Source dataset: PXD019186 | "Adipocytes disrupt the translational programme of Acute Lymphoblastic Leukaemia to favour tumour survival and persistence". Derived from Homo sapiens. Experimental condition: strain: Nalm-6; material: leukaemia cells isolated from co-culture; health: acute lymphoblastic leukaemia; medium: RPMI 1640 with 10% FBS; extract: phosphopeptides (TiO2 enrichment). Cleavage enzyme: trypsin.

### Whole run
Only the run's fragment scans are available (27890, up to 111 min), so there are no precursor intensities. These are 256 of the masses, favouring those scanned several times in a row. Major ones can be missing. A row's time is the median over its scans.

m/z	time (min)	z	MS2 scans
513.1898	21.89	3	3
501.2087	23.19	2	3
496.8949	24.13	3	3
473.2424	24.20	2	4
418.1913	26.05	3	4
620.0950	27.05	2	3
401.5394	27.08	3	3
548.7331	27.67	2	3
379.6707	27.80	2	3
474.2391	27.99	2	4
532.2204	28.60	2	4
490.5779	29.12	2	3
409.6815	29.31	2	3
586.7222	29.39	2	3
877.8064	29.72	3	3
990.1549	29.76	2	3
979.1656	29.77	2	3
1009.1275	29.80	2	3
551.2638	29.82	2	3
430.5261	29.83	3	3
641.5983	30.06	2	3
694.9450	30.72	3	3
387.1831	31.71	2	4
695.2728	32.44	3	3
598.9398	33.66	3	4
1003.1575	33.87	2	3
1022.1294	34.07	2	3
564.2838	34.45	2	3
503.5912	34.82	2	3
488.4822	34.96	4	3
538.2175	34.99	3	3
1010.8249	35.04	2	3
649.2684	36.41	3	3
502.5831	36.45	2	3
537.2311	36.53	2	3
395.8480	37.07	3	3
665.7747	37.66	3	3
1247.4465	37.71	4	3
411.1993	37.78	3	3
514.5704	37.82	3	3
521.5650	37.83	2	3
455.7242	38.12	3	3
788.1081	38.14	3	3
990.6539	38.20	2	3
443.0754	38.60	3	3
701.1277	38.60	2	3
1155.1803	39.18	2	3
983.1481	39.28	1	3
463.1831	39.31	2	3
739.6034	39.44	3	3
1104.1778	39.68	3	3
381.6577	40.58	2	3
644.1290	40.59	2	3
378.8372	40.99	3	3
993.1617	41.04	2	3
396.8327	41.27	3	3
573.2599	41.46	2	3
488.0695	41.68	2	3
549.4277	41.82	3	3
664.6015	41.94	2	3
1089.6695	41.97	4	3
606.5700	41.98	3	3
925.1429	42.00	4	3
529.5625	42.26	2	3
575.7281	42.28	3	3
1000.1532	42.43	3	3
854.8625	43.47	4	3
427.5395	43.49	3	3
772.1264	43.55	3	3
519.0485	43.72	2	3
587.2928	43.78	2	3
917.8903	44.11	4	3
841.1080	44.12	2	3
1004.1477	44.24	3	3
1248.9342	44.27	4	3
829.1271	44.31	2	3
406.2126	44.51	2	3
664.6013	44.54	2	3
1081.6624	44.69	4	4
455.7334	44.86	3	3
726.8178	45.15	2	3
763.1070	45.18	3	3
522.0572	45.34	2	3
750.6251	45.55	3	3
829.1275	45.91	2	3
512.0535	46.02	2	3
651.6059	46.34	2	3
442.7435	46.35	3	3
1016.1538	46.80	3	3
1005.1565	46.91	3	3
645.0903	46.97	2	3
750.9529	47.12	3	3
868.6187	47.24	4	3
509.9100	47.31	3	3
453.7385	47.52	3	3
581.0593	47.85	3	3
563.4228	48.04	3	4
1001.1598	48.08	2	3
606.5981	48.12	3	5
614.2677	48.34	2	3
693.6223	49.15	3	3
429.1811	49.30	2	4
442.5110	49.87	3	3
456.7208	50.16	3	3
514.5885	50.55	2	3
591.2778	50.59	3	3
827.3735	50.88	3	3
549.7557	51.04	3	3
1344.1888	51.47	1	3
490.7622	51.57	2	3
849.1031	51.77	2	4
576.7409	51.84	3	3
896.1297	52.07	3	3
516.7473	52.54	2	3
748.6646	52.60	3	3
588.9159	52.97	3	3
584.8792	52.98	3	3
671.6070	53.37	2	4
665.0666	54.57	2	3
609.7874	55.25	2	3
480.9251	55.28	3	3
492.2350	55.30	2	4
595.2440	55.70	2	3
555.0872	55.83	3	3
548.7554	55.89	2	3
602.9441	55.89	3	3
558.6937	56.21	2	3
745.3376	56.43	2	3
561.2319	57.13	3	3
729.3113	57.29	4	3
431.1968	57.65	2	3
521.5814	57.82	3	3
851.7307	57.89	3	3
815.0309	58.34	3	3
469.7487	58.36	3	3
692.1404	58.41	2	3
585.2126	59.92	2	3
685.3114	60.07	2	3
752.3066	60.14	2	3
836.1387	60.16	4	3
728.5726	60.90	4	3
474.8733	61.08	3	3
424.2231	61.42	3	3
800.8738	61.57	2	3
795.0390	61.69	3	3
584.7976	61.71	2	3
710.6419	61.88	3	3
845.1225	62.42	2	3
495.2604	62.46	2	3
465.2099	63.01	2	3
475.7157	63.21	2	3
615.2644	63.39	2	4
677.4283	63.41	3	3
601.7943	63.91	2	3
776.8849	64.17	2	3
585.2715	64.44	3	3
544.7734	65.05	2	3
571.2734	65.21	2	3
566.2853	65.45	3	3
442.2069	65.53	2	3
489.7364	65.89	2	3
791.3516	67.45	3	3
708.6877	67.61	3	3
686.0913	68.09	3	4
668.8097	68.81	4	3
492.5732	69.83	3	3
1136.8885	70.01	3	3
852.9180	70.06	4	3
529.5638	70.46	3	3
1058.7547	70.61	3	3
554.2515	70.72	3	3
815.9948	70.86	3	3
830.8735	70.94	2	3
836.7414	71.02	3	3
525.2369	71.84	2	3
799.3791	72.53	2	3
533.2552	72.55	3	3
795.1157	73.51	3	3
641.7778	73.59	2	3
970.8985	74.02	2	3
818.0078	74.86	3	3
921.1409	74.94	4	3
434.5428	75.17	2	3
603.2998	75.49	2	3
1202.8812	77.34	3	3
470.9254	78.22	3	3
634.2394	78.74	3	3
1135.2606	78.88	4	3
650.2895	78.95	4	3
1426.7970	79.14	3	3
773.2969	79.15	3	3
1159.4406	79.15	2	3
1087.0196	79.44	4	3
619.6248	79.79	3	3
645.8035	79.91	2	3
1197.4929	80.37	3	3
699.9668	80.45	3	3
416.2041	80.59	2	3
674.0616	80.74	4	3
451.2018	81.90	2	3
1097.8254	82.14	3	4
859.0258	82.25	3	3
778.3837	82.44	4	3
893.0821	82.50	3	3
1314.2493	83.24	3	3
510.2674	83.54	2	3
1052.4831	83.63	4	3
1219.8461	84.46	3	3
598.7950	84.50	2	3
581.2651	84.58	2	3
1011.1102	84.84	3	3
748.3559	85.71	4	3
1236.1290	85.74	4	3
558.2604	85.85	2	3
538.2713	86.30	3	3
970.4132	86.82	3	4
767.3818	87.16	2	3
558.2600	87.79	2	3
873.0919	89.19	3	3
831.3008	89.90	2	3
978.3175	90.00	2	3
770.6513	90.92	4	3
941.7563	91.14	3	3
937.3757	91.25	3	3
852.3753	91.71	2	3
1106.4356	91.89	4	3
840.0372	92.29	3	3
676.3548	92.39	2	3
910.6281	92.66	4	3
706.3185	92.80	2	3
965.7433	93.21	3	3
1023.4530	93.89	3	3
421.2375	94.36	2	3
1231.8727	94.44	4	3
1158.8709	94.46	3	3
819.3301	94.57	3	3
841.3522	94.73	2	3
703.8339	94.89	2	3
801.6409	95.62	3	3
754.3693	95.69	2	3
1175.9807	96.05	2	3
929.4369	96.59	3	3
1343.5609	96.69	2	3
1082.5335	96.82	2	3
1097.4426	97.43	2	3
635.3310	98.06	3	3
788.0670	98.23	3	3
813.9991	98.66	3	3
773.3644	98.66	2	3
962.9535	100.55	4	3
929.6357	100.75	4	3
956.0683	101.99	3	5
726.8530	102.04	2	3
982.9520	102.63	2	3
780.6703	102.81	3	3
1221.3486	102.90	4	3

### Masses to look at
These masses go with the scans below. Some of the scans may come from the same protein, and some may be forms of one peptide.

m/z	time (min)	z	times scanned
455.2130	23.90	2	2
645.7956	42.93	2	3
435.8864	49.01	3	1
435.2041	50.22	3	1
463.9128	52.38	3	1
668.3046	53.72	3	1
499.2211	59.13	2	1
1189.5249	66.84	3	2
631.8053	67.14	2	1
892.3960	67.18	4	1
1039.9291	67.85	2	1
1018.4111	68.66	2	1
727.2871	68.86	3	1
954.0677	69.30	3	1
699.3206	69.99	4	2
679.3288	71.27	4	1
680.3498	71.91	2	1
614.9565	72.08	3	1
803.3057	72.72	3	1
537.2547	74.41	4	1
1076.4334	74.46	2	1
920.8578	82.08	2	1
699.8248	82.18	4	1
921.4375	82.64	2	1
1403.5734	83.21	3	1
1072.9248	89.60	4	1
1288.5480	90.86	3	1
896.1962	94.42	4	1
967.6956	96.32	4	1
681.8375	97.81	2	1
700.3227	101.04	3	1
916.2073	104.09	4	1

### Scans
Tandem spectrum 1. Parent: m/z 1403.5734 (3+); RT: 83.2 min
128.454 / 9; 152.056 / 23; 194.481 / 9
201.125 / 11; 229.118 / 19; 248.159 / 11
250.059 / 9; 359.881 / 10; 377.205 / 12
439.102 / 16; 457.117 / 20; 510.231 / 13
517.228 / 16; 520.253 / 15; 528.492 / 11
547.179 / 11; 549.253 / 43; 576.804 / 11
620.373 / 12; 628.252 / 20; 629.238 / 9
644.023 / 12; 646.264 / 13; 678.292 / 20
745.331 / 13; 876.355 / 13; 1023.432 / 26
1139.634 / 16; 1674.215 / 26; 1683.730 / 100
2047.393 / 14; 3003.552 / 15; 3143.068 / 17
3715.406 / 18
What it could be: {"VESSENVPSPTHPPVVINAADDDEDDDDQFS[Phospho]EEGDETK": "toss-up, 55%"}
Source protein: Zinc finger CCCH domain-containing protein 11A (ZC3H11A, O75152), if the peptide is right
Annotated peaks: a2 at 201.125, b2 at 229.118, y2 at 248.159, y3 at 377.205, internal PSPTH at 520.253, y5 at 549.253, internal PPVVIN at 620.373, b6-H2O at 628.252, b6-NH3 at 629.238, b6 at 646.264, y6 at 678.292, b7 at 745.331, y8-H3PO4 at 876.355, y9-H3PO4 at 1023.432, y31-H3PO4++ at 1683.730

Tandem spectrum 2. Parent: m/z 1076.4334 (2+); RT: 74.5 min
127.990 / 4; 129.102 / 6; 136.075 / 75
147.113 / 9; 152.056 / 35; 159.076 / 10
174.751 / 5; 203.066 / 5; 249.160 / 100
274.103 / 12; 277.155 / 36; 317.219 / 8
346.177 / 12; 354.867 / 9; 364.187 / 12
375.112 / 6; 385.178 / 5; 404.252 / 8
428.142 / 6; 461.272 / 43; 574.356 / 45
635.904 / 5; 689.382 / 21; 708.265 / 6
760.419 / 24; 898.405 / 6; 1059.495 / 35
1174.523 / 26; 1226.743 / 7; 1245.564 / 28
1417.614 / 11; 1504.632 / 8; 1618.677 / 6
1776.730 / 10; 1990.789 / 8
What it could be: {"YLSADSGDADDS[Phospho]DADLGSAVK": "near certain, 99%"}
Source protein: Transcription termination factor 1 (TTF1, Q15361)
Annotated peaks: y1-H2O at 129.102, imm Y at 136.075, y1 at 147.113, internal SA at 159.076, internal DS at 203.066, a2 at 249.160, internal SAD at 274.103, b2 at 277.155, y3 at 317.219, b3-H2O at 346.177, b3 at 364.187, internal DSGD at 375.112, y4 at 404.252, y5 at 461.272, y6 at 574.356, y7 at 689.382, y8 at 760.419, y11-H3PO4 at 1059.495, y12-H3PO4 at 1174.523, y13-H3PO4 at 1245.564, y15-H3PO4 at 1417.614, y16-H3PO4 at 1504.632

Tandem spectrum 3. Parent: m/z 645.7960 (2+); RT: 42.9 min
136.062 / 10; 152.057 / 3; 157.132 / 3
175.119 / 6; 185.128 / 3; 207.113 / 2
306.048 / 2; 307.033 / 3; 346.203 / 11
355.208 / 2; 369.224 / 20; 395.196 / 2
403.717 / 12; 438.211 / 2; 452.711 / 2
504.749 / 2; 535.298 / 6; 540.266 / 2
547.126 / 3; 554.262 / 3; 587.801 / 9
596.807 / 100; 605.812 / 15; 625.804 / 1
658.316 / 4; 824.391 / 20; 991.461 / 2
What it could be: {"LASDDRPS[Phospho]PPR": "near certain, 99%"}
Source protein: Isoform 5 of RNA-binding protein 10 (RBM10, P98175-5) (or a close relative)
Annotated peaks: a2 at 157.132, y1 at 175.119, b2 at 185.128, y6-H3PO4++ at 346.203, y3 at 369.224, y6++ at 395.196, y7-H3PO4++ at 403.717, y9-H3PO4++ at 504.749, y5-H3PO4 at 535.298, y10-H3PO4++ at 540.266, p-H3PO4++ at 596.807, b6 at 658.316, b8-H3PO4 at 824.391

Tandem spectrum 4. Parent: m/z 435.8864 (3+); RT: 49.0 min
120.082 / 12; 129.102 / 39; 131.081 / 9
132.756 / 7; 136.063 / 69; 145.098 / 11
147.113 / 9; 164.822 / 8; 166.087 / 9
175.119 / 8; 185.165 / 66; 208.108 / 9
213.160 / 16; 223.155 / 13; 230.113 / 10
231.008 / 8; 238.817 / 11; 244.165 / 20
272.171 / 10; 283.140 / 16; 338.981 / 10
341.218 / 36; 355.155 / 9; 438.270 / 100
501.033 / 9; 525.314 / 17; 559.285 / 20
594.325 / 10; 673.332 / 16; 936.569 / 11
What it could be: {"LVGATATSS[Phospho]PPPK": "toss-up, 50%", "LVGATATS[Phospho]SPPPK": "long shot, 25%", "LVGATAT[Phospho]SSPPPK": "long shot, 15%", "LVGAT[Phospho]ATSSPPPK": "long shot, 5%"}
The site of the modification is ambiguous.
Source protein: UAP56-interacting factor (FYTTD1, Q96QD9)
Annotated peaks for the leading candidate: y1-H2O at 129.102, y1 at 147.113, a2 at 185.165, b2 at 213.160, internal GAT at 230.113, y2 at 244.165, b4 at 341.218, y4 at 438.270, y6-H3PO4 at 594.325

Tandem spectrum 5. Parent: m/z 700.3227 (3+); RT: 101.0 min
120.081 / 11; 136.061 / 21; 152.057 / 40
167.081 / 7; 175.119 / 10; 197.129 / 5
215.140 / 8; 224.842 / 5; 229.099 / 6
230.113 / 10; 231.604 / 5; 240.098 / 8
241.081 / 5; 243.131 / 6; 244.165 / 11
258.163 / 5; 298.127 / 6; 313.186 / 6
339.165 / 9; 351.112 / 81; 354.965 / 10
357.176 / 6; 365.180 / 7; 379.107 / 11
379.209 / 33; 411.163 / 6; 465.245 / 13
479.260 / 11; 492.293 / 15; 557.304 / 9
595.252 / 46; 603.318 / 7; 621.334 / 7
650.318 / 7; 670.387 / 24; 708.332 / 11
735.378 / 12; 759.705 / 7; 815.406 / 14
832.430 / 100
What it could be: {"ELNFVTDSVEQELPSS[Phospho]PK": "very likely, 90%"}
Source protein: Centrosomal protein of 76 kDa (CEP76, Q8TAP6)
Annotated peaks: imm F at 120.081, a2 at 215.140, b2 at 243.131, y2 at 244.165, y5++ at 298.127, y3-H3PO4 at 313.186, b3-H2O at 339.165, b3 at 357.176, y3 at 411.163, y5 at 595.252, b5 at 603.318, y6 at 708.332

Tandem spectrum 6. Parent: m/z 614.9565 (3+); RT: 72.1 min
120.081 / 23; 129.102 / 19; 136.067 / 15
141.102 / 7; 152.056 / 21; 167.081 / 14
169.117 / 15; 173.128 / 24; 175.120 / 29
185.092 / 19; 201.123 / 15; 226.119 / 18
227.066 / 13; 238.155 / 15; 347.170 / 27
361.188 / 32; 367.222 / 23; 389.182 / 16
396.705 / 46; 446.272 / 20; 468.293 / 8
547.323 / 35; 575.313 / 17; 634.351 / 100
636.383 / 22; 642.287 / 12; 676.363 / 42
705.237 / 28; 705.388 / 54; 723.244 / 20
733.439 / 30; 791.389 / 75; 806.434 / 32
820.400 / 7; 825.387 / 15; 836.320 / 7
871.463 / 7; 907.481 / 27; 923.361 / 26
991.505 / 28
What it could be: {"APGYPSS[Phospho]PVTTASGTTLR": "likely, 75%", "APGYPS[Phospho]SPVTTASGTTLR": "long shot, 20%"}
The site of the modification is ambiguous.
Source protein: Chromodomain-helicase-DNA-binding protein 8 (CHD8, Q9HCK8)
Annotated peaks for the leading candidate: a2 at 141.102, y1 at 175.120, b3 at 226.119, a4 at 361.188, b4 at 389.182, y5 at 547.323, y6 at 634.351, b7-H3PO4 at 642.287, y7 at 705.388, y8 at 806.434, y9 at 907.481

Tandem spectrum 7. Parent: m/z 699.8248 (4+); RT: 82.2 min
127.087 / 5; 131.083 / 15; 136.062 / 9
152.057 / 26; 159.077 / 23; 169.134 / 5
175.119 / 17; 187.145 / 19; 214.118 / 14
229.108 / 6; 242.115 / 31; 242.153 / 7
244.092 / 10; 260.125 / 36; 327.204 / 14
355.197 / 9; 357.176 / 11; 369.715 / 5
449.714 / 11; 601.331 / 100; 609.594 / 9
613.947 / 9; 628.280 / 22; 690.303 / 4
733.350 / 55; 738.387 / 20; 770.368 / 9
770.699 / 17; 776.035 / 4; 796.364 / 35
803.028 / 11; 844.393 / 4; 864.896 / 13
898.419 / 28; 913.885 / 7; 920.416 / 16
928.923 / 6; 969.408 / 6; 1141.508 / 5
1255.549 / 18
What it could be: {"TGTLQDLIQHGS[Phospho]PINNEC[Carbamidomethyl]HPSLER": "near certain, 99%"}
Source protein: Protein TASOR 2 (TASOR2, Q5VWN6)
Annotated peaks: a2 at 131.083, b2 at 159.077, y1 at 175.119, b3-H2O at 242.115, internal LQ at 242.153, internal QD at 244.092, b3 at 260.125, b4-H2O at 355.197, internal LQD at 357.176, y7++ at 449.714, y5 at 601.331, y15+++ at 609.594, y10++ at 628.280, y12++ at 733.350, y6 at 738.387, y14-H3PO4++ at 796.364, y15-H3PO4++ at 864.896, y7 at 898.419, y15++ at 913.885, y16-H3PO4++ at 928.923, y16-NH3++ at 969.408, y9 at 1141.508, y10 at 1255.549

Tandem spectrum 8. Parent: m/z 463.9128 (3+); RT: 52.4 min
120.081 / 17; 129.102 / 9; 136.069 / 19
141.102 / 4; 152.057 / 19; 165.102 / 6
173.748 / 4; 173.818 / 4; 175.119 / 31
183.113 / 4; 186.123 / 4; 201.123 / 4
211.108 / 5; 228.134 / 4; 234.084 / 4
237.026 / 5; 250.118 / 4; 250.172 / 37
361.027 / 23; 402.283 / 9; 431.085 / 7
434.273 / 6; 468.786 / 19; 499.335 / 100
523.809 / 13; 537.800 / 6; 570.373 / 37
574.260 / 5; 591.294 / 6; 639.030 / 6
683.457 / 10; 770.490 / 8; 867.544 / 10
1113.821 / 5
What it could be: {"LNQS[Phospho]PSLAPVKR": "near certain, 99%"}
Source protein: Activity-dependent neuroprotector homeobox protein (ADNP, Q9H2P0)
Annotated peaks: y1 at 175.119, internal SL-H2O at 183.113, internal SL at 201.123, b2-NH3 at 211.108, b2 at 228.134, y4++ at 250.172, y3 at 402.283, y8++ at 434.273, y9-H3PO4++ at 468.786, y4 at 499.335, y5 at 570.373, y6 at 683.457, y7 at 770.490, y8 at 867.544

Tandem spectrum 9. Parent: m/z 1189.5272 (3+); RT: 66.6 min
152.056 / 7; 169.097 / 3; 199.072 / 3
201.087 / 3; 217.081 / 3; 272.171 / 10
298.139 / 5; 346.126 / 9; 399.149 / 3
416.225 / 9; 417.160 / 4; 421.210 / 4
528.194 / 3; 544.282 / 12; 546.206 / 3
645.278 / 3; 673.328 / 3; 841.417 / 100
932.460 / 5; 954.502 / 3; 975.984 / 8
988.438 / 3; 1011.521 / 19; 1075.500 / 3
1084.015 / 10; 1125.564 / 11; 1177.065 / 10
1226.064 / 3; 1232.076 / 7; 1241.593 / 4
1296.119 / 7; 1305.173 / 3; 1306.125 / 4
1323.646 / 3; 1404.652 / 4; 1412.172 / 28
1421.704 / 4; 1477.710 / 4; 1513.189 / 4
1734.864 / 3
What it could be: {"VSEEAESQQQWDTSKGEQVS[Phospho]QNGLPAEQGSPR": "very likely, 90%", "VSEEAESQQQWDTS[Phospho]KGEQVSQNGLPAEQGSPR": "long shot, 5%"}
The site of the modification is ambiguous.
Source protein: Spectrin beta chain, non-erythrocytic 1 (SPTBN1, Q01082)
Annotated peaks for the leading candidate: b2-H2O at 169.097, internal SE-H2O at 199.072, internal EA at 201.087, internal SE at 217.081, y2 at 272.171, b3-H2O at 298.139, internal SEE at 346.126, y4 at 416.225, internal SEEA at 417.160, y8++ at 421.210, y5 at 544.282, b6 at 645.278, y6 at 673.328, y8 at 841.417, y18-H3PO4++ at 932.460, y9 at 954.502, y19-H3PO4++ at 975.984, y10 at 1011.521, y20++ at 1075.500, y21-H3PO4++ at 1084.015, y11 at 1125.564, y22-H3PO4++ at 1177.065, y22++ at 1226.064, y14-H3PO4 at 1421.704

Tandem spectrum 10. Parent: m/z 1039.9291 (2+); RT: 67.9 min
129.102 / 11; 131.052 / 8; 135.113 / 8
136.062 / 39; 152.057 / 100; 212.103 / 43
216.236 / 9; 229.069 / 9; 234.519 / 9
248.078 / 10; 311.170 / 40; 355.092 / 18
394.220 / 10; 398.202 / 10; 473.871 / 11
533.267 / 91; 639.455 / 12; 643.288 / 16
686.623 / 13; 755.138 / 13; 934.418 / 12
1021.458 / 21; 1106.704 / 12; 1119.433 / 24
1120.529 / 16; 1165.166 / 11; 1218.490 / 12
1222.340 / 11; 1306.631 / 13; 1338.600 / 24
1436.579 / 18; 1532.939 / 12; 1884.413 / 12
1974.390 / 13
What it could be: {"SMNPNVSMVSSASSS[Phospho]PSSSR": "toss-up, 55%", "SMNPNVSMVSSAS[Phospho]SSPSSSR": "long shot, 15%", "SMNPNVSMVSSASS[Phospho]SPSSSR": "long shot, 10%", "SMNPNVSMVSS[Phospho]ASSSPSSSR": "long shot, 5%"}
The site of the modification is ambiguous.
Source protein: DNA-binding protein SATB2 (SATB2, Q9UPW6)
Annotated peaks for the leading candidate: internal PNV at 311.170, internal PNVS at 398.202, y5 at 533.267, b6 at 643.288, y10-H3PO4 at 934.418, y11-H3PO4 at 1021.458, y11 at 1119.433, y12-H3PO4 at 1120.529, y12 at 1218.490, y14-H3PO4 at 1338.600, y14 at 1436.579

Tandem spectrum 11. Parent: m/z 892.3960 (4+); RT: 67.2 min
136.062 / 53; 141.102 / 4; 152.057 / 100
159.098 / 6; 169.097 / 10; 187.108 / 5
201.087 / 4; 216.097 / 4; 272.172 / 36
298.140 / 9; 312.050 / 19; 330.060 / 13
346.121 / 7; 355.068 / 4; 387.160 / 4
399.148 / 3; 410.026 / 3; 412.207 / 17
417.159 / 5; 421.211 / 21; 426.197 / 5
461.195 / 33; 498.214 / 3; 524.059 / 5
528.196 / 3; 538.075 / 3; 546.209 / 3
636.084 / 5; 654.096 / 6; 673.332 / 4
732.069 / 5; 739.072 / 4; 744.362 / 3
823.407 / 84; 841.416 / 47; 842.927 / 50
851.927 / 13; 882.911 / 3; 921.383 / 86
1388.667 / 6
What it could be: {"VSEEAESQQQWDTSKGEQVSQNGLPAEQGS[Phospho]PR": "toss-up, 60%"}
Source protein: Spectrin beta chain, non-erythrocytic 1 (SPTBN1, Q01082), if the peptide is right
Annotated peaks: b2-H2O at 169.097, b2 at 187.108, internal EA at 201.087, internal SQ at 216.097, y2 at 272.172, b3-H2O at 298.140, internal SEE at 346.121, internal SQNG at 387.160, y8-H3PO4++ at 412.207, internal SEEA at 417.159, internal PAEQ at 426.197, y8++ at 461.195, b5-H2O at 498.214, y8-H3PO4 at 823.407, y8 at 921.383

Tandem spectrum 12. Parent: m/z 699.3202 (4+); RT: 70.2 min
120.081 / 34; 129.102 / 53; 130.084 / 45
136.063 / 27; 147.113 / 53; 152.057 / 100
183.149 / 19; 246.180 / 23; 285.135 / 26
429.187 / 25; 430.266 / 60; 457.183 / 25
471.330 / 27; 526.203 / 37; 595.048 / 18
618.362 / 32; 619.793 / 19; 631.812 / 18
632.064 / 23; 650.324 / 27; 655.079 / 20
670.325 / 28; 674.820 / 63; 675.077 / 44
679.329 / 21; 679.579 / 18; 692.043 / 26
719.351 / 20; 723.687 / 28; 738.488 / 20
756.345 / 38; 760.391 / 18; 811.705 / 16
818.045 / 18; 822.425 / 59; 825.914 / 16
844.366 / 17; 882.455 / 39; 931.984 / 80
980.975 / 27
What it could be: {"GDFHS[Phospho]PIVLGRPPNTEDRES[Phospho]PSVK": "likely, 80%", "GDFHS[Phospho]PIVLGRPPNT[Phospho]EDRESPSVK": "long shot, 10%"}
The site of the modification is ambiguous.
Source protein: Myocyte-specific enhancer factor 2A (MEF2A, Q02078)
Annotated peaks for the leading candidate: imm F at 120.081, y1-H2O at 129.102, y1-NH3 at 130.084, y1 at 147.113, y2 at 246.180, internal FH at 285.135, a4 at 429.187, y4 at 430.266, b4 at 457.183, b5-H3PO4 at 526.203, p-H3PO4++++ at 674.820, p-H3PO4++++ 13C at 675.077, y13-H3PO4++ at 719.351, y15-H3PO4++ at 825.914, y16-H3PO4++ at 882.455, y17-H3PO4++ at 931.984, y17++ at 980.975

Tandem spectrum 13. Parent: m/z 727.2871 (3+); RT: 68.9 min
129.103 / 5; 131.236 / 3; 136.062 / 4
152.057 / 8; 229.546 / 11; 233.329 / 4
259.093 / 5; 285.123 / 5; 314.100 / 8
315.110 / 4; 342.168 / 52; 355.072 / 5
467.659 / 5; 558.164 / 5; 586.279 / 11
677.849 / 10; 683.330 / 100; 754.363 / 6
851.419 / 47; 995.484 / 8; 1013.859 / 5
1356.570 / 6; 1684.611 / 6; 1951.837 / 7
What it could be: {"S[Phospho]EDEDSLEEAGSPAPGPC[Carbamidomethyl]PR": "likely, 70%", "SEDEDSLEEAGS[Phospho]PAPGPC[Carbamidomethyl]PR": "long shot, 10%", "SEDEDS[Phospho]LEEAGSPAPGPC[Carbamidomethyl]PR": "long shot, 10%"}
The site of the modification is ambiguous.
Source protein: Kelch domain-containing protein 4 (KLHDC4, Q8TBB5)
Annotated peaks for the leading candidate: internal EE at 259.093, b3-H3PO4 at 314.100, internal GPC[Carbamidomethyl] at 315.110, y6++ at 342.168, b5-H3PO4 at 558.164, y5 at 586.279, y6 at 683.330, y7 at 754.363, y8 at 851.419, y10 at 995.484

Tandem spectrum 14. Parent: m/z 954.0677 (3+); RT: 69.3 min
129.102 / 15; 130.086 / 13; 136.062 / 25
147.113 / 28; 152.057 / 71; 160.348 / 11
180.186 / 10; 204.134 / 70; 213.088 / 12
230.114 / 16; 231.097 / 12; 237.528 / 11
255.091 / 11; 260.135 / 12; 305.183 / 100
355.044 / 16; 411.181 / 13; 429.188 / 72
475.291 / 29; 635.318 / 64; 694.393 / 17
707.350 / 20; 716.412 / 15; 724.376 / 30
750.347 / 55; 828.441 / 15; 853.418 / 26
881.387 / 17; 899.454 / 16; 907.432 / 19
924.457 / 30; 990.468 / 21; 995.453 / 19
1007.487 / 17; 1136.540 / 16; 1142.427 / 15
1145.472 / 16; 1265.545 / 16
What it could be: {"QYHPVVEATQNTESNS[Phospho]NMDC[Carbamidomethyl]GLTGK": "toss-up, 50%", "QYHPVVEATQNTES[Phospho]NSNMDC[Carbamidomethyl]GLTGK": "long shot, 35%", "QYHPVVEATQNT[Phospho]ESNSNMDC[Carbamidomethyl]GLTGK": "long shot, 10%"}
The site of the modification is ambiguous.
Source protein: Lysine-specific demethylase 9 (RSBN1, Q5VWQ0)
Annotated peaks for the leading candidate: y1-H2O at 129.102, y1-NH3 at 130.086, y1 at 147.113, y2 at 204.134, internal TE-H2O at 213.088, internal TQ at 230.114, internal TE at 231.097, y3 at 305.183, b3-H2O at 411.181, b3 at 429.188, y5 at 475.291, y6 at 635.318, b6-NH3 at 707.350, b6 at 724.376, y7 at 750.347, b7 at 853.418, y8 at 881.387, b8-NH3 at 907.432, b8 at 924.457, b9-H2O at 1007.487, b10-NH3 at 1136.540

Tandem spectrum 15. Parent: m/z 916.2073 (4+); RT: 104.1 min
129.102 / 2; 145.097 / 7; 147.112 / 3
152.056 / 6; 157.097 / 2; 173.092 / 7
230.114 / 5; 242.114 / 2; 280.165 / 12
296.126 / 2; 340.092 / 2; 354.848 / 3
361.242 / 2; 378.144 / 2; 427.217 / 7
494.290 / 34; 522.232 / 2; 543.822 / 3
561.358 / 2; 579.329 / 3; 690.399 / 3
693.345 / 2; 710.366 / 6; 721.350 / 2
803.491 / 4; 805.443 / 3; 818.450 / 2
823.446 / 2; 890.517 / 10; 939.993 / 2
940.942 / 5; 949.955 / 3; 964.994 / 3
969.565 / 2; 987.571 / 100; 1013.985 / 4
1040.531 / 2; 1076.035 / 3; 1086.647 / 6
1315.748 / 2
What it could be: {"TAS[Phospho]PLPLRPDAPVEKS[Phospho]PEETATQVPSLESLTLK": "likely, 75%", "TAS[Phospho]PLPLRPDAPVEKSPEET[Phospho]ATQVPSLESLTLK": "long shot, 10%"}
The site of the modification is ambiguous.
Source protein: Chromodomain-helicase-DNA-binding protein 8 (CHD8, Q9HCK8)
Annotated peaks for the leading candidate: y1-H2O at 129.102, a2 at 145.097, y1 at 147.112, b2 at 173.092, internal TQ at 230.114, b3-H3PO4 at 242.114, b3 at 340.092, y3 at 361.242, internal S[Phospho]PL at 378.144, internal PSLE at 427.217, y9++ at 494.290, y10++ at 543.822, y5 at 561.358, y6 at 690.399, y7 at 803.491, y8 at 890.517, b17-H2O++ at 949.955, y9-H2O at 969.565, y9 at 987.571, y10 at 1086.647, y12 at 1315.748

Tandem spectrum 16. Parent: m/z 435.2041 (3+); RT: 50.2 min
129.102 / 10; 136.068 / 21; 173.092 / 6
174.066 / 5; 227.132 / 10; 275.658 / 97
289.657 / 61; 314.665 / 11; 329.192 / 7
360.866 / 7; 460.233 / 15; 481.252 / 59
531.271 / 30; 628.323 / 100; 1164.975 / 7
What it could be: {"SRGPT[Phospho]PPAMGPR": "toss-up, 55%", "S[Phospho]RGPTPPAMGPR": "long shot, 35%"}
The site of the modification is ambiguous.
Source protein: MAP7 domain-containing protein 1 (MAP7D1, Q3KQU3)
Annotated peaks for the leading candidate: b6-H3PO4++ at 289.657, y6++ at 314.665, y3 at 329.192, y4 at 460.233, b5-H3PO4 at 481.252, y5 at 531.271, y6 at 628.323

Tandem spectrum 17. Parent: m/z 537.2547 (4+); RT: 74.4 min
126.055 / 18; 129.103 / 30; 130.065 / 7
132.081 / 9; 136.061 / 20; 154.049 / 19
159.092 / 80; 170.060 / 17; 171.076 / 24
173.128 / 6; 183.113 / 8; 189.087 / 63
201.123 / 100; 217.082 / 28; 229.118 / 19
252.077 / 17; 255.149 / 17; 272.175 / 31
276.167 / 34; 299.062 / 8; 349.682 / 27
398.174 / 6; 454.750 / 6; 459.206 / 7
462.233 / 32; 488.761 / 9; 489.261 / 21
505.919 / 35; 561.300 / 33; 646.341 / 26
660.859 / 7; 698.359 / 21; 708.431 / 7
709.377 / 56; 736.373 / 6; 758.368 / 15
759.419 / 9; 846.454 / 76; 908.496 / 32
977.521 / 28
What it could be: {"SEWLDPSQKS[Phospho]PLHVGETR": "near certain, 98%"}
Source protein: Transcription intermediary factor 1-alpha (TRIM24, O15164)
Annotated peaks: imm W at 159.092, a2 at 189.087, internal LD-CO at 201.123, b2 at 217.082, internal LD at 229.118, y2 at 276.167, y6++ at 349.682, y8++ at 454.750, y4 at 462.233, y9-H3PO4++ at 489.261, y13+++ at 505.919, y5 at 561.300, y12-H3PO4++ at 660.859, y6 at 698.359, y13-H3PO4++ at 709.377, y13++ at 758.368, y8 at 908.496, y9-H3PO4 at 977.521

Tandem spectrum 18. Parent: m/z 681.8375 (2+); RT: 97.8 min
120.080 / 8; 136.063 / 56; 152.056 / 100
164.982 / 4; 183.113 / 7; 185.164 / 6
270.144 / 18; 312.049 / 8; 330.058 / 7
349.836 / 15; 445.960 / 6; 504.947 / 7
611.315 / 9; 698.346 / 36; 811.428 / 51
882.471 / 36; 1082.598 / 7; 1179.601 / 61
What it could be: {"LS[Phospho]SLALSSFTTR": "very likely, 90%", "LSS[Phospho]LALSSFTTR": "long shot, 5%"}
The site of the modification is ambiguous.
Source protein: Phospholipid-transporting ATPase ID (ATP8B2, P98198)
Annotated peaks for the leading candidate: imm F at 120.080, b2-H3PO4 at 183.113, b3-H3PO4 at 270.144, y5 at 611.315, y6 at 698.346, y7 at 811.428, y8 at 882.471, y10 at 1082.598

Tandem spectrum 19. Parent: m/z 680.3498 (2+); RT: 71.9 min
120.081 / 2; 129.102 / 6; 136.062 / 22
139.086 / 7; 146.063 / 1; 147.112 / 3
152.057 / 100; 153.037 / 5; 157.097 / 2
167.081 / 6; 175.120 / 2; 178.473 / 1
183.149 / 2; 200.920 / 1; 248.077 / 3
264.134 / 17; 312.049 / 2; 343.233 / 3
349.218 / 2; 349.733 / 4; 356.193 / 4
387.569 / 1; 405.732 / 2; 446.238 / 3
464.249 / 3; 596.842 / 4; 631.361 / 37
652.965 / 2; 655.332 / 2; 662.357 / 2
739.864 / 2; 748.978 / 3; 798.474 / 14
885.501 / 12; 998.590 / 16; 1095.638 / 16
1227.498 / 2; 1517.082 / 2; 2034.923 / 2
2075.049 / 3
What it could be: {"S[Phospho]PPLSPVGTTPVK": "near certain, 99%"}
Source protein: Ashwin (C2orf49, Q9BVC5)
Annotated peaks: y1-H2O at 129.102, y1 at 147.112, internal VG at 157.097, b2-H3PO4 at 167.081, b3-H3PO4 at 264.134, y3 at 343.233, b5-H3PO4 at 464.249, p-H3PO4++ at 631.361, y8 at 798.474, y9 at 885.501, y10 at 998.590, y11 at 1095.638

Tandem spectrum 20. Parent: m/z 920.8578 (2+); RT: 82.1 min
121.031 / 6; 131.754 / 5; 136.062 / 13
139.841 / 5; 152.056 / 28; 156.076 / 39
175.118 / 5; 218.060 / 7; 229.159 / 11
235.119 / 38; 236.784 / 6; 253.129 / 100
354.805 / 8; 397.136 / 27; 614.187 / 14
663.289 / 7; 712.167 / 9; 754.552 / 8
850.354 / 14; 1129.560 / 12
What it could be: {"GC[Carbamidomethyl]DS[Phospho]PDPDTSYVLTPH": "very likely, 85%"}
Source protein: Myocyte-specific enhancer factor 2A (MEF2A, Q02078)
Annotated peaks: y1 at 156.076, b2 at 218.060, y2-H2O at 235.119, y2 at 253.129, b6-H3PO4 at 614.187, b6 at 712.167, y10 at 1129.560

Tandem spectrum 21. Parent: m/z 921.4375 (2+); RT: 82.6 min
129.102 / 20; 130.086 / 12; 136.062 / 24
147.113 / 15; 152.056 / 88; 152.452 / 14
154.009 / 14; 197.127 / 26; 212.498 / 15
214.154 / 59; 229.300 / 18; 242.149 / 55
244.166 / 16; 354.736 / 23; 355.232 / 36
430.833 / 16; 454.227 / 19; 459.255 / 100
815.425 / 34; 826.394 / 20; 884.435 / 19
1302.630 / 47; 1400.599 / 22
What it could be: {"QLLSPSSFS[Phospho]PSATPSQK": "very likely, 85%"}
Source protein: DNA polymerase alpha subunit B (POLA2, Q14181)
Annotated peaks: y1-H2O at 129.102, y1-NH3 at 130.086, y1 at 147.113, a2 at 214.154, b2 at 242.149, b3 at 355.232, internal PSATP at 454.227, y4 at 459.255, y8 at 815.425, y13-H3PO4 at 1302.630, y13 at 1400.599

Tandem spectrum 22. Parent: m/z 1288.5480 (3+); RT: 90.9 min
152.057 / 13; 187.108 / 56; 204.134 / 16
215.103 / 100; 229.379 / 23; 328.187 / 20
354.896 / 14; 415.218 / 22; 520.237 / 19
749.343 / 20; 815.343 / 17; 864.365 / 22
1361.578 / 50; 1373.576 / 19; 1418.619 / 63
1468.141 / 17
What it could be: {"DVISNTSDVIGTC[Carbamidomethyl]EAADVAQKVDEDS[Phospho]AEDTQSNDGK": "toss-up, 40%", "DVISNTSDVIGT[Phospho]C[Carbamidomethyl]EAADVAQKVDEDSAEDTQSNDGK": "long shot, 15%"}
The site of the modification is ambiguous.
Source protein: STE20-like serine/threonine-protein kinase (SLK, Q9H2G2), if the peptide is right
Annotated peaks for the leading candidate: a2 at 187.108, y2 at 204.134, b2 at 215.103, b3 at 328.187, b4 at 415.218, y5 at 520.237, y7 at 749.343, b8-NH3 at 815.343, y8 at 864.365, y26-H3PO4++ at 1361.578

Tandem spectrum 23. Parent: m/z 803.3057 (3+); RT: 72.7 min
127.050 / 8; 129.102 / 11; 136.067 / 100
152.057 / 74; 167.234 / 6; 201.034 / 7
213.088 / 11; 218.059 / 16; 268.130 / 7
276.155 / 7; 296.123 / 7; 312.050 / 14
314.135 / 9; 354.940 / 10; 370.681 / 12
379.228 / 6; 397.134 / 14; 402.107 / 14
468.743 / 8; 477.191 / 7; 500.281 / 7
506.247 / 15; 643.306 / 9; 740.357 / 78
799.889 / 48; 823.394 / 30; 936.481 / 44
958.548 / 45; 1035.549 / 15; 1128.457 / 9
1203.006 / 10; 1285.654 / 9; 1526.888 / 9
What it could be: {"GC[Carbamidomethyl]DS[Phospho]PDPDTSYVLT[Phospho]PHTEEK": "near certain, 99%"}
Source protein: Myocyte-specific enhancer factor 2A (MEF2A, Q02078)
Annotated peaks: y1-H2O at 129.102, internal PD at 213.088, b2 at 218.059, y2 at 276.155, internal PDT-H2O at 296.123, internal PDT at 314.135, y6++ at 370.681, b4-H3PO4 at 402.107, y8-H3PO4++ at 468.743, y4 at 506.247, y5 at 643.306, y6 at 740.357, y14-H3PO4++ at 799.889, y7-H3PO4 at 823.394, y8-H3PO4 at 936.481, y9-H3PO4 at 1035.549

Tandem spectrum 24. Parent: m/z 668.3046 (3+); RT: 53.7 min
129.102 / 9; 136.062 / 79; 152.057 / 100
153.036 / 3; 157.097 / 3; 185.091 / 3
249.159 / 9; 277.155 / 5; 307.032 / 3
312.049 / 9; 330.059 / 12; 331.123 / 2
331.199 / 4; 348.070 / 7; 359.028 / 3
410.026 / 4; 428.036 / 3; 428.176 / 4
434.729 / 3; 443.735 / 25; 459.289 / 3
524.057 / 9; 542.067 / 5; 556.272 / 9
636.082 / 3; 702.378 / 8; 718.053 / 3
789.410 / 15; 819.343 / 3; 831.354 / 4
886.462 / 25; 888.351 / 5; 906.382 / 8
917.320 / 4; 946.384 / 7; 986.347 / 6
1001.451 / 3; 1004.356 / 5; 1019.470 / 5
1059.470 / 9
What it could be: {"KYS[Phospho]EVDDSLPSGGEKPSK": "very likely, 85%", "KYSEVDDS[Phospho]LPSGGEKPSK": "long shot, 5%"}
The site of the modification is ambiguous.
Source protein: CTD small phosphatase-like protein 2 (CTDSPL2, Q05D32)
Annotated peaks for the leading candidate: y1-H2O at 129.102, y3-H2O++ at 157.097, internal SGGE at 331.123, y3 at 331.199, internal PSGGE at 428.176, y9-H2O++ at 434.729, y9++ at 443.735, y4 at 459.289, internal PSGGEK at 556.272, y7 at 702.378, y8 at 789.410, b7-H3PO4 at 819.343, y9 at 886.462, b8-H3PO4 at 906.382, b7 at 917.320, b8-H2O at 986.347, b8 at 1004.356, b9-H3PO4 at 1019.470

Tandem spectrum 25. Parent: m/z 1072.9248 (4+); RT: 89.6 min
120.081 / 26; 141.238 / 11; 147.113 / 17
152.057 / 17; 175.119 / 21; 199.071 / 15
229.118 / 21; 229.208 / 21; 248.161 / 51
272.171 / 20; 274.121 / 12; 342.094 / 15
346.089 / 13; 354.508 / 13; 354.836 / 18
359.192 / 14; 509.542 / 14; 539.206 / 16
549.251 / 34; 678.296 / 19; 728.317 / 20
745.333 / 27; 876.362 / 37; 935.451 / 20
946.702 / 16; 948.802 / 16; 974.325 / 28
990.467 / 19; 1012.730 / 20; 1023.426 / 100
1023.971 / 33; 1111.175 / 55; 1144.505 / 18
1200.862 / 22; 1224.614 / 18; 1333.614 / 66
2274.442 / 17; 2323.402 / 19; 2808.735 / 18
What it could be: {"VESSENVPS[Phospho]PTHPPVVINAADDDEDDDDQFS[Phospho]EEGDETK": "toss-up, 50%", "VESSENVPSPT[Phospho]HPPVVINAADDDEDDDDQFS[Phospho]EEGDETK": "long shot, 10%"}
The site of the modification is ambiguous.
Source protein: Zinc finger CCCH domain-containing protein 11A (ZC3H11A, O75152), if the peptide is right
Annotated peaks for the leading candidate: imm F at 120.081, y1 at 147.113, b2 at 229.118, y2 at 248.161, internal DDD at 346.089, y3-H2O at 359.192, y5 at 549.251, y6 at 678.296, b7-NH3 at 728.317, b7 at 745.333, y8-H3PO4 at 876.362, y8 at 974.325, y9-H3PO4 at 1023.426

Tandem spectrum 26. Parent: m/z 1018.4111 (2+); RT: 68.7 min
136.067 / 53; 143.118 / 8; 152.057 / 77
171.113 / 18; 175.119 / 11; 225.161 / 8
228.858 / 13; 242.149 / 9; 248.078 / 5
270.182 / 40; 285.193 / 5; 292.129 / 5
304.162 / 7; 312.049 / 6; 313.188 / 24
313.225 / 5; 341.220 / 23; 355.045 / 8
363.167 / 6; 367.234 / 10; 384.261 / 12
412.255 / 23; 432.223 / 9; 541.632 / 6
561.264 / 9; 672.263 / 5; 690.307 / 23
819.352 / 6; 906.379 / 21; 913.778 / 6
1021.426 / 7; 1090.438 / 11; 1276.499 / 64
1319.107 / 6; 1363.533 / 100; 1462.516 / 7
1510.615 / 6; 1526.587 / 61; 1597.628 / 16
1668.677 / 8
What it could be: {"GLVAAYSGES[Phospho]DSEEEQER": "near certain, 99%"}
Source protein: Isoform 5 of RNA-binding protein 10 (RBM10, P98175-5) (or a close relative)
Annotated peaks: a2 at 143.118, b2 at 171.113, y1 at 175.119, internal VAA at 242.149, b3 at 270.182, y2 at 304.162, a4 at 313.225, b4 at 341.220, a5 at 384.261, b5 at 412.255, y3 at 432.223, y4 at 561.264, y5 at 690.307, y6 at 819.352, y7 at 906.379, y9-H3PO4 at 1090.438, y11-H3PO4 at 1276.499, y12-H3PO4 at 1363.533, y13-H3PO4 at 1526.587, y14-H3PO4 at 1597.628, y15-H3PO4 at 1668.677

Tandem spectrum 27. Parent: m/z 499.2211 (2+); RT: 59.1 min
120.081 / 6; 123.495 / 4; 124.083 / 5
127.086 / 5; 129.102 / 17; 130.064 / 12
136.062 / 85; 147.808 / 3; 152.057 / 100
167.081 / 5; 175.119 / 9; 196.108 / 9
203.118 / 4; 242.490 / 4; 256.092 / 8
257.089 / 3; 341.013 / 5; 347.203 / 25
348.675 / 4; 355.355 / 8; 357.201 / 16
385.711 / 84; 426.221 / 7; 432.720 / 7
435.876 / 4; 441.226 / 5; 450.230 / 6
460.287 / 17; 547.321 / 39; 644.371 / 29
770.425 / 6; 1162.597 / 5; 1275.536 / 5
What it could be: {"[Acetyl]-SGS[Phospho]PSLTAR": "near certain, 99%"}
Source protein: Isoform 5 of RNA-binding protein 10 (RBM10, P98175-5)
Annotated peaks: y1 at 175.119, b3-H3PO4 at 256.092, y3 at 347.203, y7-H3PO4++ at 357.201, y8-H3PO4++ at 385.711, p-H3PO4++ at 450.230, y4 at 460.287, y5 at 547.321, y6 at 644.371

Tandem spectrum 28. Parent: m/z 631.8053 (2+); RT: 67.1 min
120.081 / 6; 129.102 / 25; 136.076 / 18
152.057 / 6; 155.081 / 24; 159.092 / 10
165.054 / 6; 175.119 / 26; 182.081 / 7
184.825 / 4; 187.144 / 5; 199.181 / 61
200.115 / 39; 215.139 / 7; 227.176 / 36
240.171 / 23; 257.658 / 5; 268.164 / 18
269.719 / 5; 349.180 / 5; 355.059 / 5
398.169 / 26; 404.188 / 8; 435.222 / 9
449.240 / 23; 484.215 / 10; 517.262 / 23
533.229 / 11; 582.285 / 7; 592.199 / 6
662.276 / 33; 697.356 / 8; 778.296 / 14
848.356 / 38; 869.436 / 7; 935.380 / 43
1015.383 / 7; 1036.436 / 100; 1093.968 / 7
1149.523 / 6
What it could be: {"ILTSWEENDR": "near certain, 99%"}
Source protein: Serine/threonine-protein phosphatase 6 regulatory subunit 1 (PPP6R1, Q9UPN7)
Annotated peaks: imm W at 159.092, y1 at 175.119, internal LT-CO at 187.144, a2 at 199.181, internal LT at 215.139, b2 at 227.176, y3 at 404.188, y4 at 533.229, y5 at 662.276, y6 at 848.356, y7 at 935.380, y8 at 1036.436, y9 at 1149.523

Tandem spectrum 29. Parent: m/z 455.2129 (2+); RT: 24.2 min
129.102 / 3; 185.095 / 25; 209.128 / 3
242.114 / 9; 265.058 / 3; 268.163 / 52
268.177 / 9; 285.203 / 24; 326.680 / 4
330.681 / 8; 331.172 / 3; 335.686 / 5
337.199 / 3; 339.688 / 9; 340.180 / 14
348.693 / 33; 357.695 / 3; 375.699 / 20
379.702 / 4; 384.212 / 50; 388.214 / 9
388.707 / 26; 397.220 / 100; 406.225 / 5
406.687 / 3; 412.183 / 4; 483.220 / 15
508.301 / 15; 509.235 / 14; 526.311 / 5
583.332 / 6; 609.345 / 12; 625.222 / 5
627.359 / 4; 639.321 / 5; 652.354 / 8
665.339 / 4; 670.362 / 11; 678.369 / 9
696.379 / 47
What it could be: {"KRPGSTS[Phospho]P": "near certain, 99%"}
Source protein: WD repeat-containing protein 74 (WDR74, Q6RFH5)
Annotated peaks: y2-H3PO4 at 185.095, internal PGS at 242.114, y2-H2O at 265.058, b2-NH3 at 268.177, b2 at 285.203, b7-H3PO4++ at 348.693, p-H3PO4++ at 406.225, b5-H2O at 508.301, b5 at 526.311, b6-H2O at 609.345, y6 at 625.222, b6 at 627.359, b7-H3PO4 at 696.379

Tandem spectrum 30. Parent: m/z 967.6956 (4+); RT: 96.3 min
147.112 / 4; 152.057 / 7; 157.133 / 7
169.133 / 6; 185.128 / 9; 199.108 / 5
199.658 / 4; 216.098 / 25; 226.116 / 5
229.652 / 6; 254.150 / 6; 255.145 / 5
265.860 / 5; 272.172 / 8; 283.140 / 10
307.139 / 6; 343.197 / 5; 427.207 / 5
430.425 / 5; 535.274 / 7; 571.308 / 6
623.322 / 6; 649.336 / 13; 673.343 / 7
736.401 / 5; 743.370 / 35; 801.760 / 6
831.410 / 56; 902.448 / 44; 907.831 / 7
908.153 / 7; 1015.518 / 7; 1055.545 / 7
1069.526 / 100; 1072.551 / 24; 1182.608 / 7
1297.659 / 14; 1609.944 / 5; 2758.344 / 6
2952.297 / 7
What it could be: {"ALASIYS[Phospho]PDHSSNNFSSSPSTPVGSPQGLAGTSQWPR": "long shot, 30%", "ALASIYSPDHSSNNFSSS[Phospho]PSTPVGSPQGLAGTSQWPR": "long shot, 15%", "ALASIYSPDHSSNNFSSSPST[Phospho]PVGSPQGLAGTSQWPR": "long shot, 10%", "ALASIYSPDHSSNNFSSSPSTPVGS[Phospho]PQGLAGTSQWPR": "long shot, 5%"}
The site of the modification is ambiguous.
Source protein: Transcription factor E2-alpha (TCF3, P15923), if the peptide is right
Annotated peaks for the leading candidate: a2 at 157.133, b2 at 185.128, internal TP at 199.108, internal SQ at 216.098, internal PQ at 226.116, internal PVG at 254.150, y2-NH3 at 255.145, y2 at 272.172, internal PQG at 283.140, b4 at 343.197, y12++ at 649.336, y5 at 673.343, y7 at 831.410, y8 at 902.448, y9 at 1015.518, y10 at 1072.551, y11-H2O at 1182.608, y12 at 1297.659

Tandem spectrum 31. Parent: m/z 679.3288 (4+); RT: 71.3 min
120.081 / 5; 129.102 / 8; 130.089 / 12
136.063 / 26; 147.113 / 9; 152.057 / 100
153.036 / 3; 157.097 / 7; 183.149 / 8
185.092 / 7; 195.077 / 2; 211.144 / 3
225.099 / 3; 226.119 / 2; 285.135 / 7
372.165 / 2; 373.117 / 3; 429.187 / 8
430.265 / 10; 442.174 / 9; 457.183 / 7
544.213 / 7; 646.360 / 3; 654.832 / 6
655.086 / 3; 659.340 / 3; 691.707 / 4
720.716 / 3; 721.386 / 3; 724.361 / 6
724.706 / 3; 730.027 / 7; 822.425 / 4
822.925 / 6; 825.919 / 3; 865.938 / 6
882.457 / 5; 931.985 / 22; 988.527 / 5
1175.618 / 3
What it could be: {"GDFHSPIVLGRPPNTEDRES[Phospho]PSVK": "likely, 80%", "GDFHSPIVLGRPPNT[Phospho]EDRESPSVK": "long shot, 10%"}
The site of the modification is ambiguous.
Source protein: Myocyte-specific enhancer factor 2A (MEF2A, Q02078)
Annotated peaks for the leading candidate: imm F at 120.081, y1-H2O at 129.102, y1 at 147.113, internal FHS at 372.165, a4 at 429.187, y4 at 430.265, b4 at 457.183, b5 at 544.213, p-H3PO4++++ at 654.832, p-H3PO4++++ 13C at 655.086, y19+++ at 724.361, y15-H3PO4++ at 825.919, y16-H3PO4++ at 882.457, y17-H3PO4++ at 931.985, y18-H3PO4++ at 988.527

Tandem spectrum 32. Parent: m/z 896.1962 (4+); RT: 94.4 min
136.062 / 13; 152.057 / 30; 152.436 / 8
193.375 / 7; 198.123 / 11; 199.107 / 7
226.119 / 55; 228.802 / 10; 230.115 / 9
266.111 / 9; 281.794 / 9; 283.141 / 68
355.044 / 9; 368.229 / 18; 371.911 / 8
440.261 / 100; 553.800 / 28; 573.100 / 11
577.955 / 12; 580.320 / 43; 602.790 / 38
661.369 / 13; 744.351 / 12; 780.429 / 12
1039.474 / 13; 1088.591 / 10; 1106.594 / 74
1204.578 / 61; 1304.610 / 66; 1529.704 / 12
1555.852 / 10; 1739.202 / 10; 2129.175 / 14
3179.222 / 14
What it could be: {"VSGEEELHTGPPAPQGPLSVPQGLPTQSLAS[Phospho]PPAR": "toss-up, 60%"}
Source protein: Serine/threonine-protein phosphatase 6 regulatory subunit 1 (PPP6R1, Q9UPN7), if the peptide is right
Annotated peaks: internal PT at 199.107, b3-H2O at 226.119, internal TQ at 230.115, internal PQG at 283.141, y4 at 440.261, y11-H3PO4++ at 553.800, y6-H3PO4 at 580.320, y11++ at 602.790, b7 at 744.351, y8-H3PO4 at 780.429, b10 at 1039.474, y11-H3PO4 at 1106.594, y11 at 1204.578, b13 at 1304.610, b15 at 1529.704

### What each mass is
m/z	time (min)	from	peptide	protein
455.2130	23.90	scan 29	KRPGSTS[Phospho]P	WDR74
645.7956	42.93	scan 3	LASDDRPS[Phospho]PPR	RBM10 (or a close relative)
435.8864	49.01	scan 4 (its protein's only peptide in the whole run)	LVGATATSS[Phospho]PPPK (site uncertain)	FYTTD1 (rests on one peptide)
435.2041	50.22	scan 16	SRGPT[Phospho]PPAMGPR (site uncertain)	MAP7D1
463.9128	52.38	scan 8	LNQS[Phospho]PSLAPVKR	ADNP
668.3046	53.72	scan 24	KYS[Phospho]EVDDSLPSGGEKPSK (site uncertain)	CTDSPL2
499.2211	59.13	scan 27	[Acetyl]-SGS[Phospho]PSLTAR	RBM10
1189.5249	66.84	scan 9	VSEEAESQQQWDTSKGEQVS[Phospho]QNGLPAEQGSPR (site uncertain)	SPTBN1
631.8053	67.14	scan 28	ILTSWEENDR	PPP6R1
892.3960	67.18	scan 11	VSEEAESQQQWDTSKGEQVSQNGLPAEQGS[Phospho]PR (uncertain)	SPTBN1, if the peptide is right
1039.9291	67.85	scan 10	SMNPNVSMVSSASSS[Phospho]PSSSR (site uncertain)	SATB2
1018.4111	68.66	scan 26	GLVAAYSGES[Phospho]DSEEEQER	RBM10 (or a close relative)
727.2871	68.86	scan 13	S[Phospho]EDEDSLEEAGSPAPGPC[Carbamidomethyl]PR (site uncertain)	KLHDC4
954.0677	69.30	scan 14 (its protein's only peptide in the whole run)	QYHPVVEATQNTESNS[Phospho]NMDC[Carbamidomethyl]GLTGK (site uncertain)	RSBN1 (rests on one peptide)
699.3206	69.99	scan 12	GDFHS[Phospho]PIVLGRPPNTEDRES[Phospho]PSVK (site uncertain)	MEF2A
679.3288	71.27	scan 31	GDFHSPIVLGRPPNTEDRES[Phospho]PSVK (site uncertain)	MEF2A
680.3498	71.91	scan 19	S[Phospho]PPLSPVGTTPVK	C2orf49
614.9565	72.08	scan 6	APGYPSS[Phospho]PVTTASGTTLR (site uncertain)	CHD8
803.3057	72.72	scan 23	GC[Carbamidomethyl]DS[Phospho]PDPDTSYVLT[Phospho]PHTEEK	MEF2A
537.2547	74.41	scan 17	SEWLDPSQKS[Phospho]PLHVGETR	TRIM24
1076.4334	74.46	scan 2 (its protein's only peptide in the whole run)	YLSADSGDADDS[Phospho]DADLGSAVK	TTF1 (rests on one peptide)
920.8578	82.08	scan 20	GC[Carbamidomethyl]DS[Phospho]PDPDTSYVLTPH	MEF2A
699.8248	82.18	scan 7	TGTLQDLIQHGS[Phospho]PINNEC[Carbamidomethyl]HPSLER	TASOR2
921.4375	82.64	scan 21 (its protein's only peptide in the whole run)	QLLSPSSFS[Phospho]PSATPSQK	POLA2 (rests on one peptide)
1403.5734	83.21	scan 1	VESSENVPSPTHPPVVINAADDDEDDDDQFS[Phospho]EEGDETK (uncertain)	ZC3H11A, if the peptide is right
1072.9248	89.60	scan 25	VESSENVPS[Phospho]PTHPPVVINAADDDEDDDDQFS[Phospho]EEGDETK (uncertain)	ZC3H11A, if the peptide is right
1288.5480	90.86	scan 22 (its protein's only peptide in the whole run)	DVISNTSDVIGTC[Carbamidomethyl]EAADVAQKVDEDS[Phospho]AEDTQSNDGK (only a guess)	SLK, if the peptide is right (rests on one peptide)
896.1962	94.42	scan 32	VSGEEELHTGPPAPQGPLSVPQGLPTQSLAS[Phospho]PPAR (uncertain)	PPP6R1, if the peptide is right
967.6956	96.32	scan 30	ALASIYS[Phospho]PDHSSNNFSSSPSTPVGSPQGLAGTSQWPR (only a guess)	TCF3, if the peptide is right
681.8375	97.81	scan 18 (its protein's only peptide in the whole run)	LS[Phospho]SLALSSFTTR (site uncertain)	ATP8B2 (rests on one peptide)
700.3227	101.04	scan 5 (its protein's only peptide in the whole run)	ELNFVTDSVEQELPSS[Phospho]PK	CEP76 (rests on one peptide)
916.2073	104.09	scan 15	TAS[Phospho]PLPLRPDAPVEKS[Phospho]PEETATQVPSLESLTLK (site uncertain)	CHD8

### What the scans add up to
- Scans 3, 26 and 27: 3 peptides of Isoform 5 of RNA-binding protein 10 (RBM10, P98175-5). These scans cover residues 2-10 and 781-809 of its 995 residues. 2 of the peptides could also come from a close relative.
- Scans 6 and 15: 2 peptides of Chromodomain-helicase-DNA-binding protein 8 (CHD8, Q9HCK8). These scans cover residues 1993-2025 and 2513-2530 of its 2581 residues.
- Scans 12, 20, 23 and 31: 3 peptides of Myocyte-specific enhancer factor 2A (MEF2A, Q02078). These scans cover residues 95-114 and 475-498 of its 507 residues.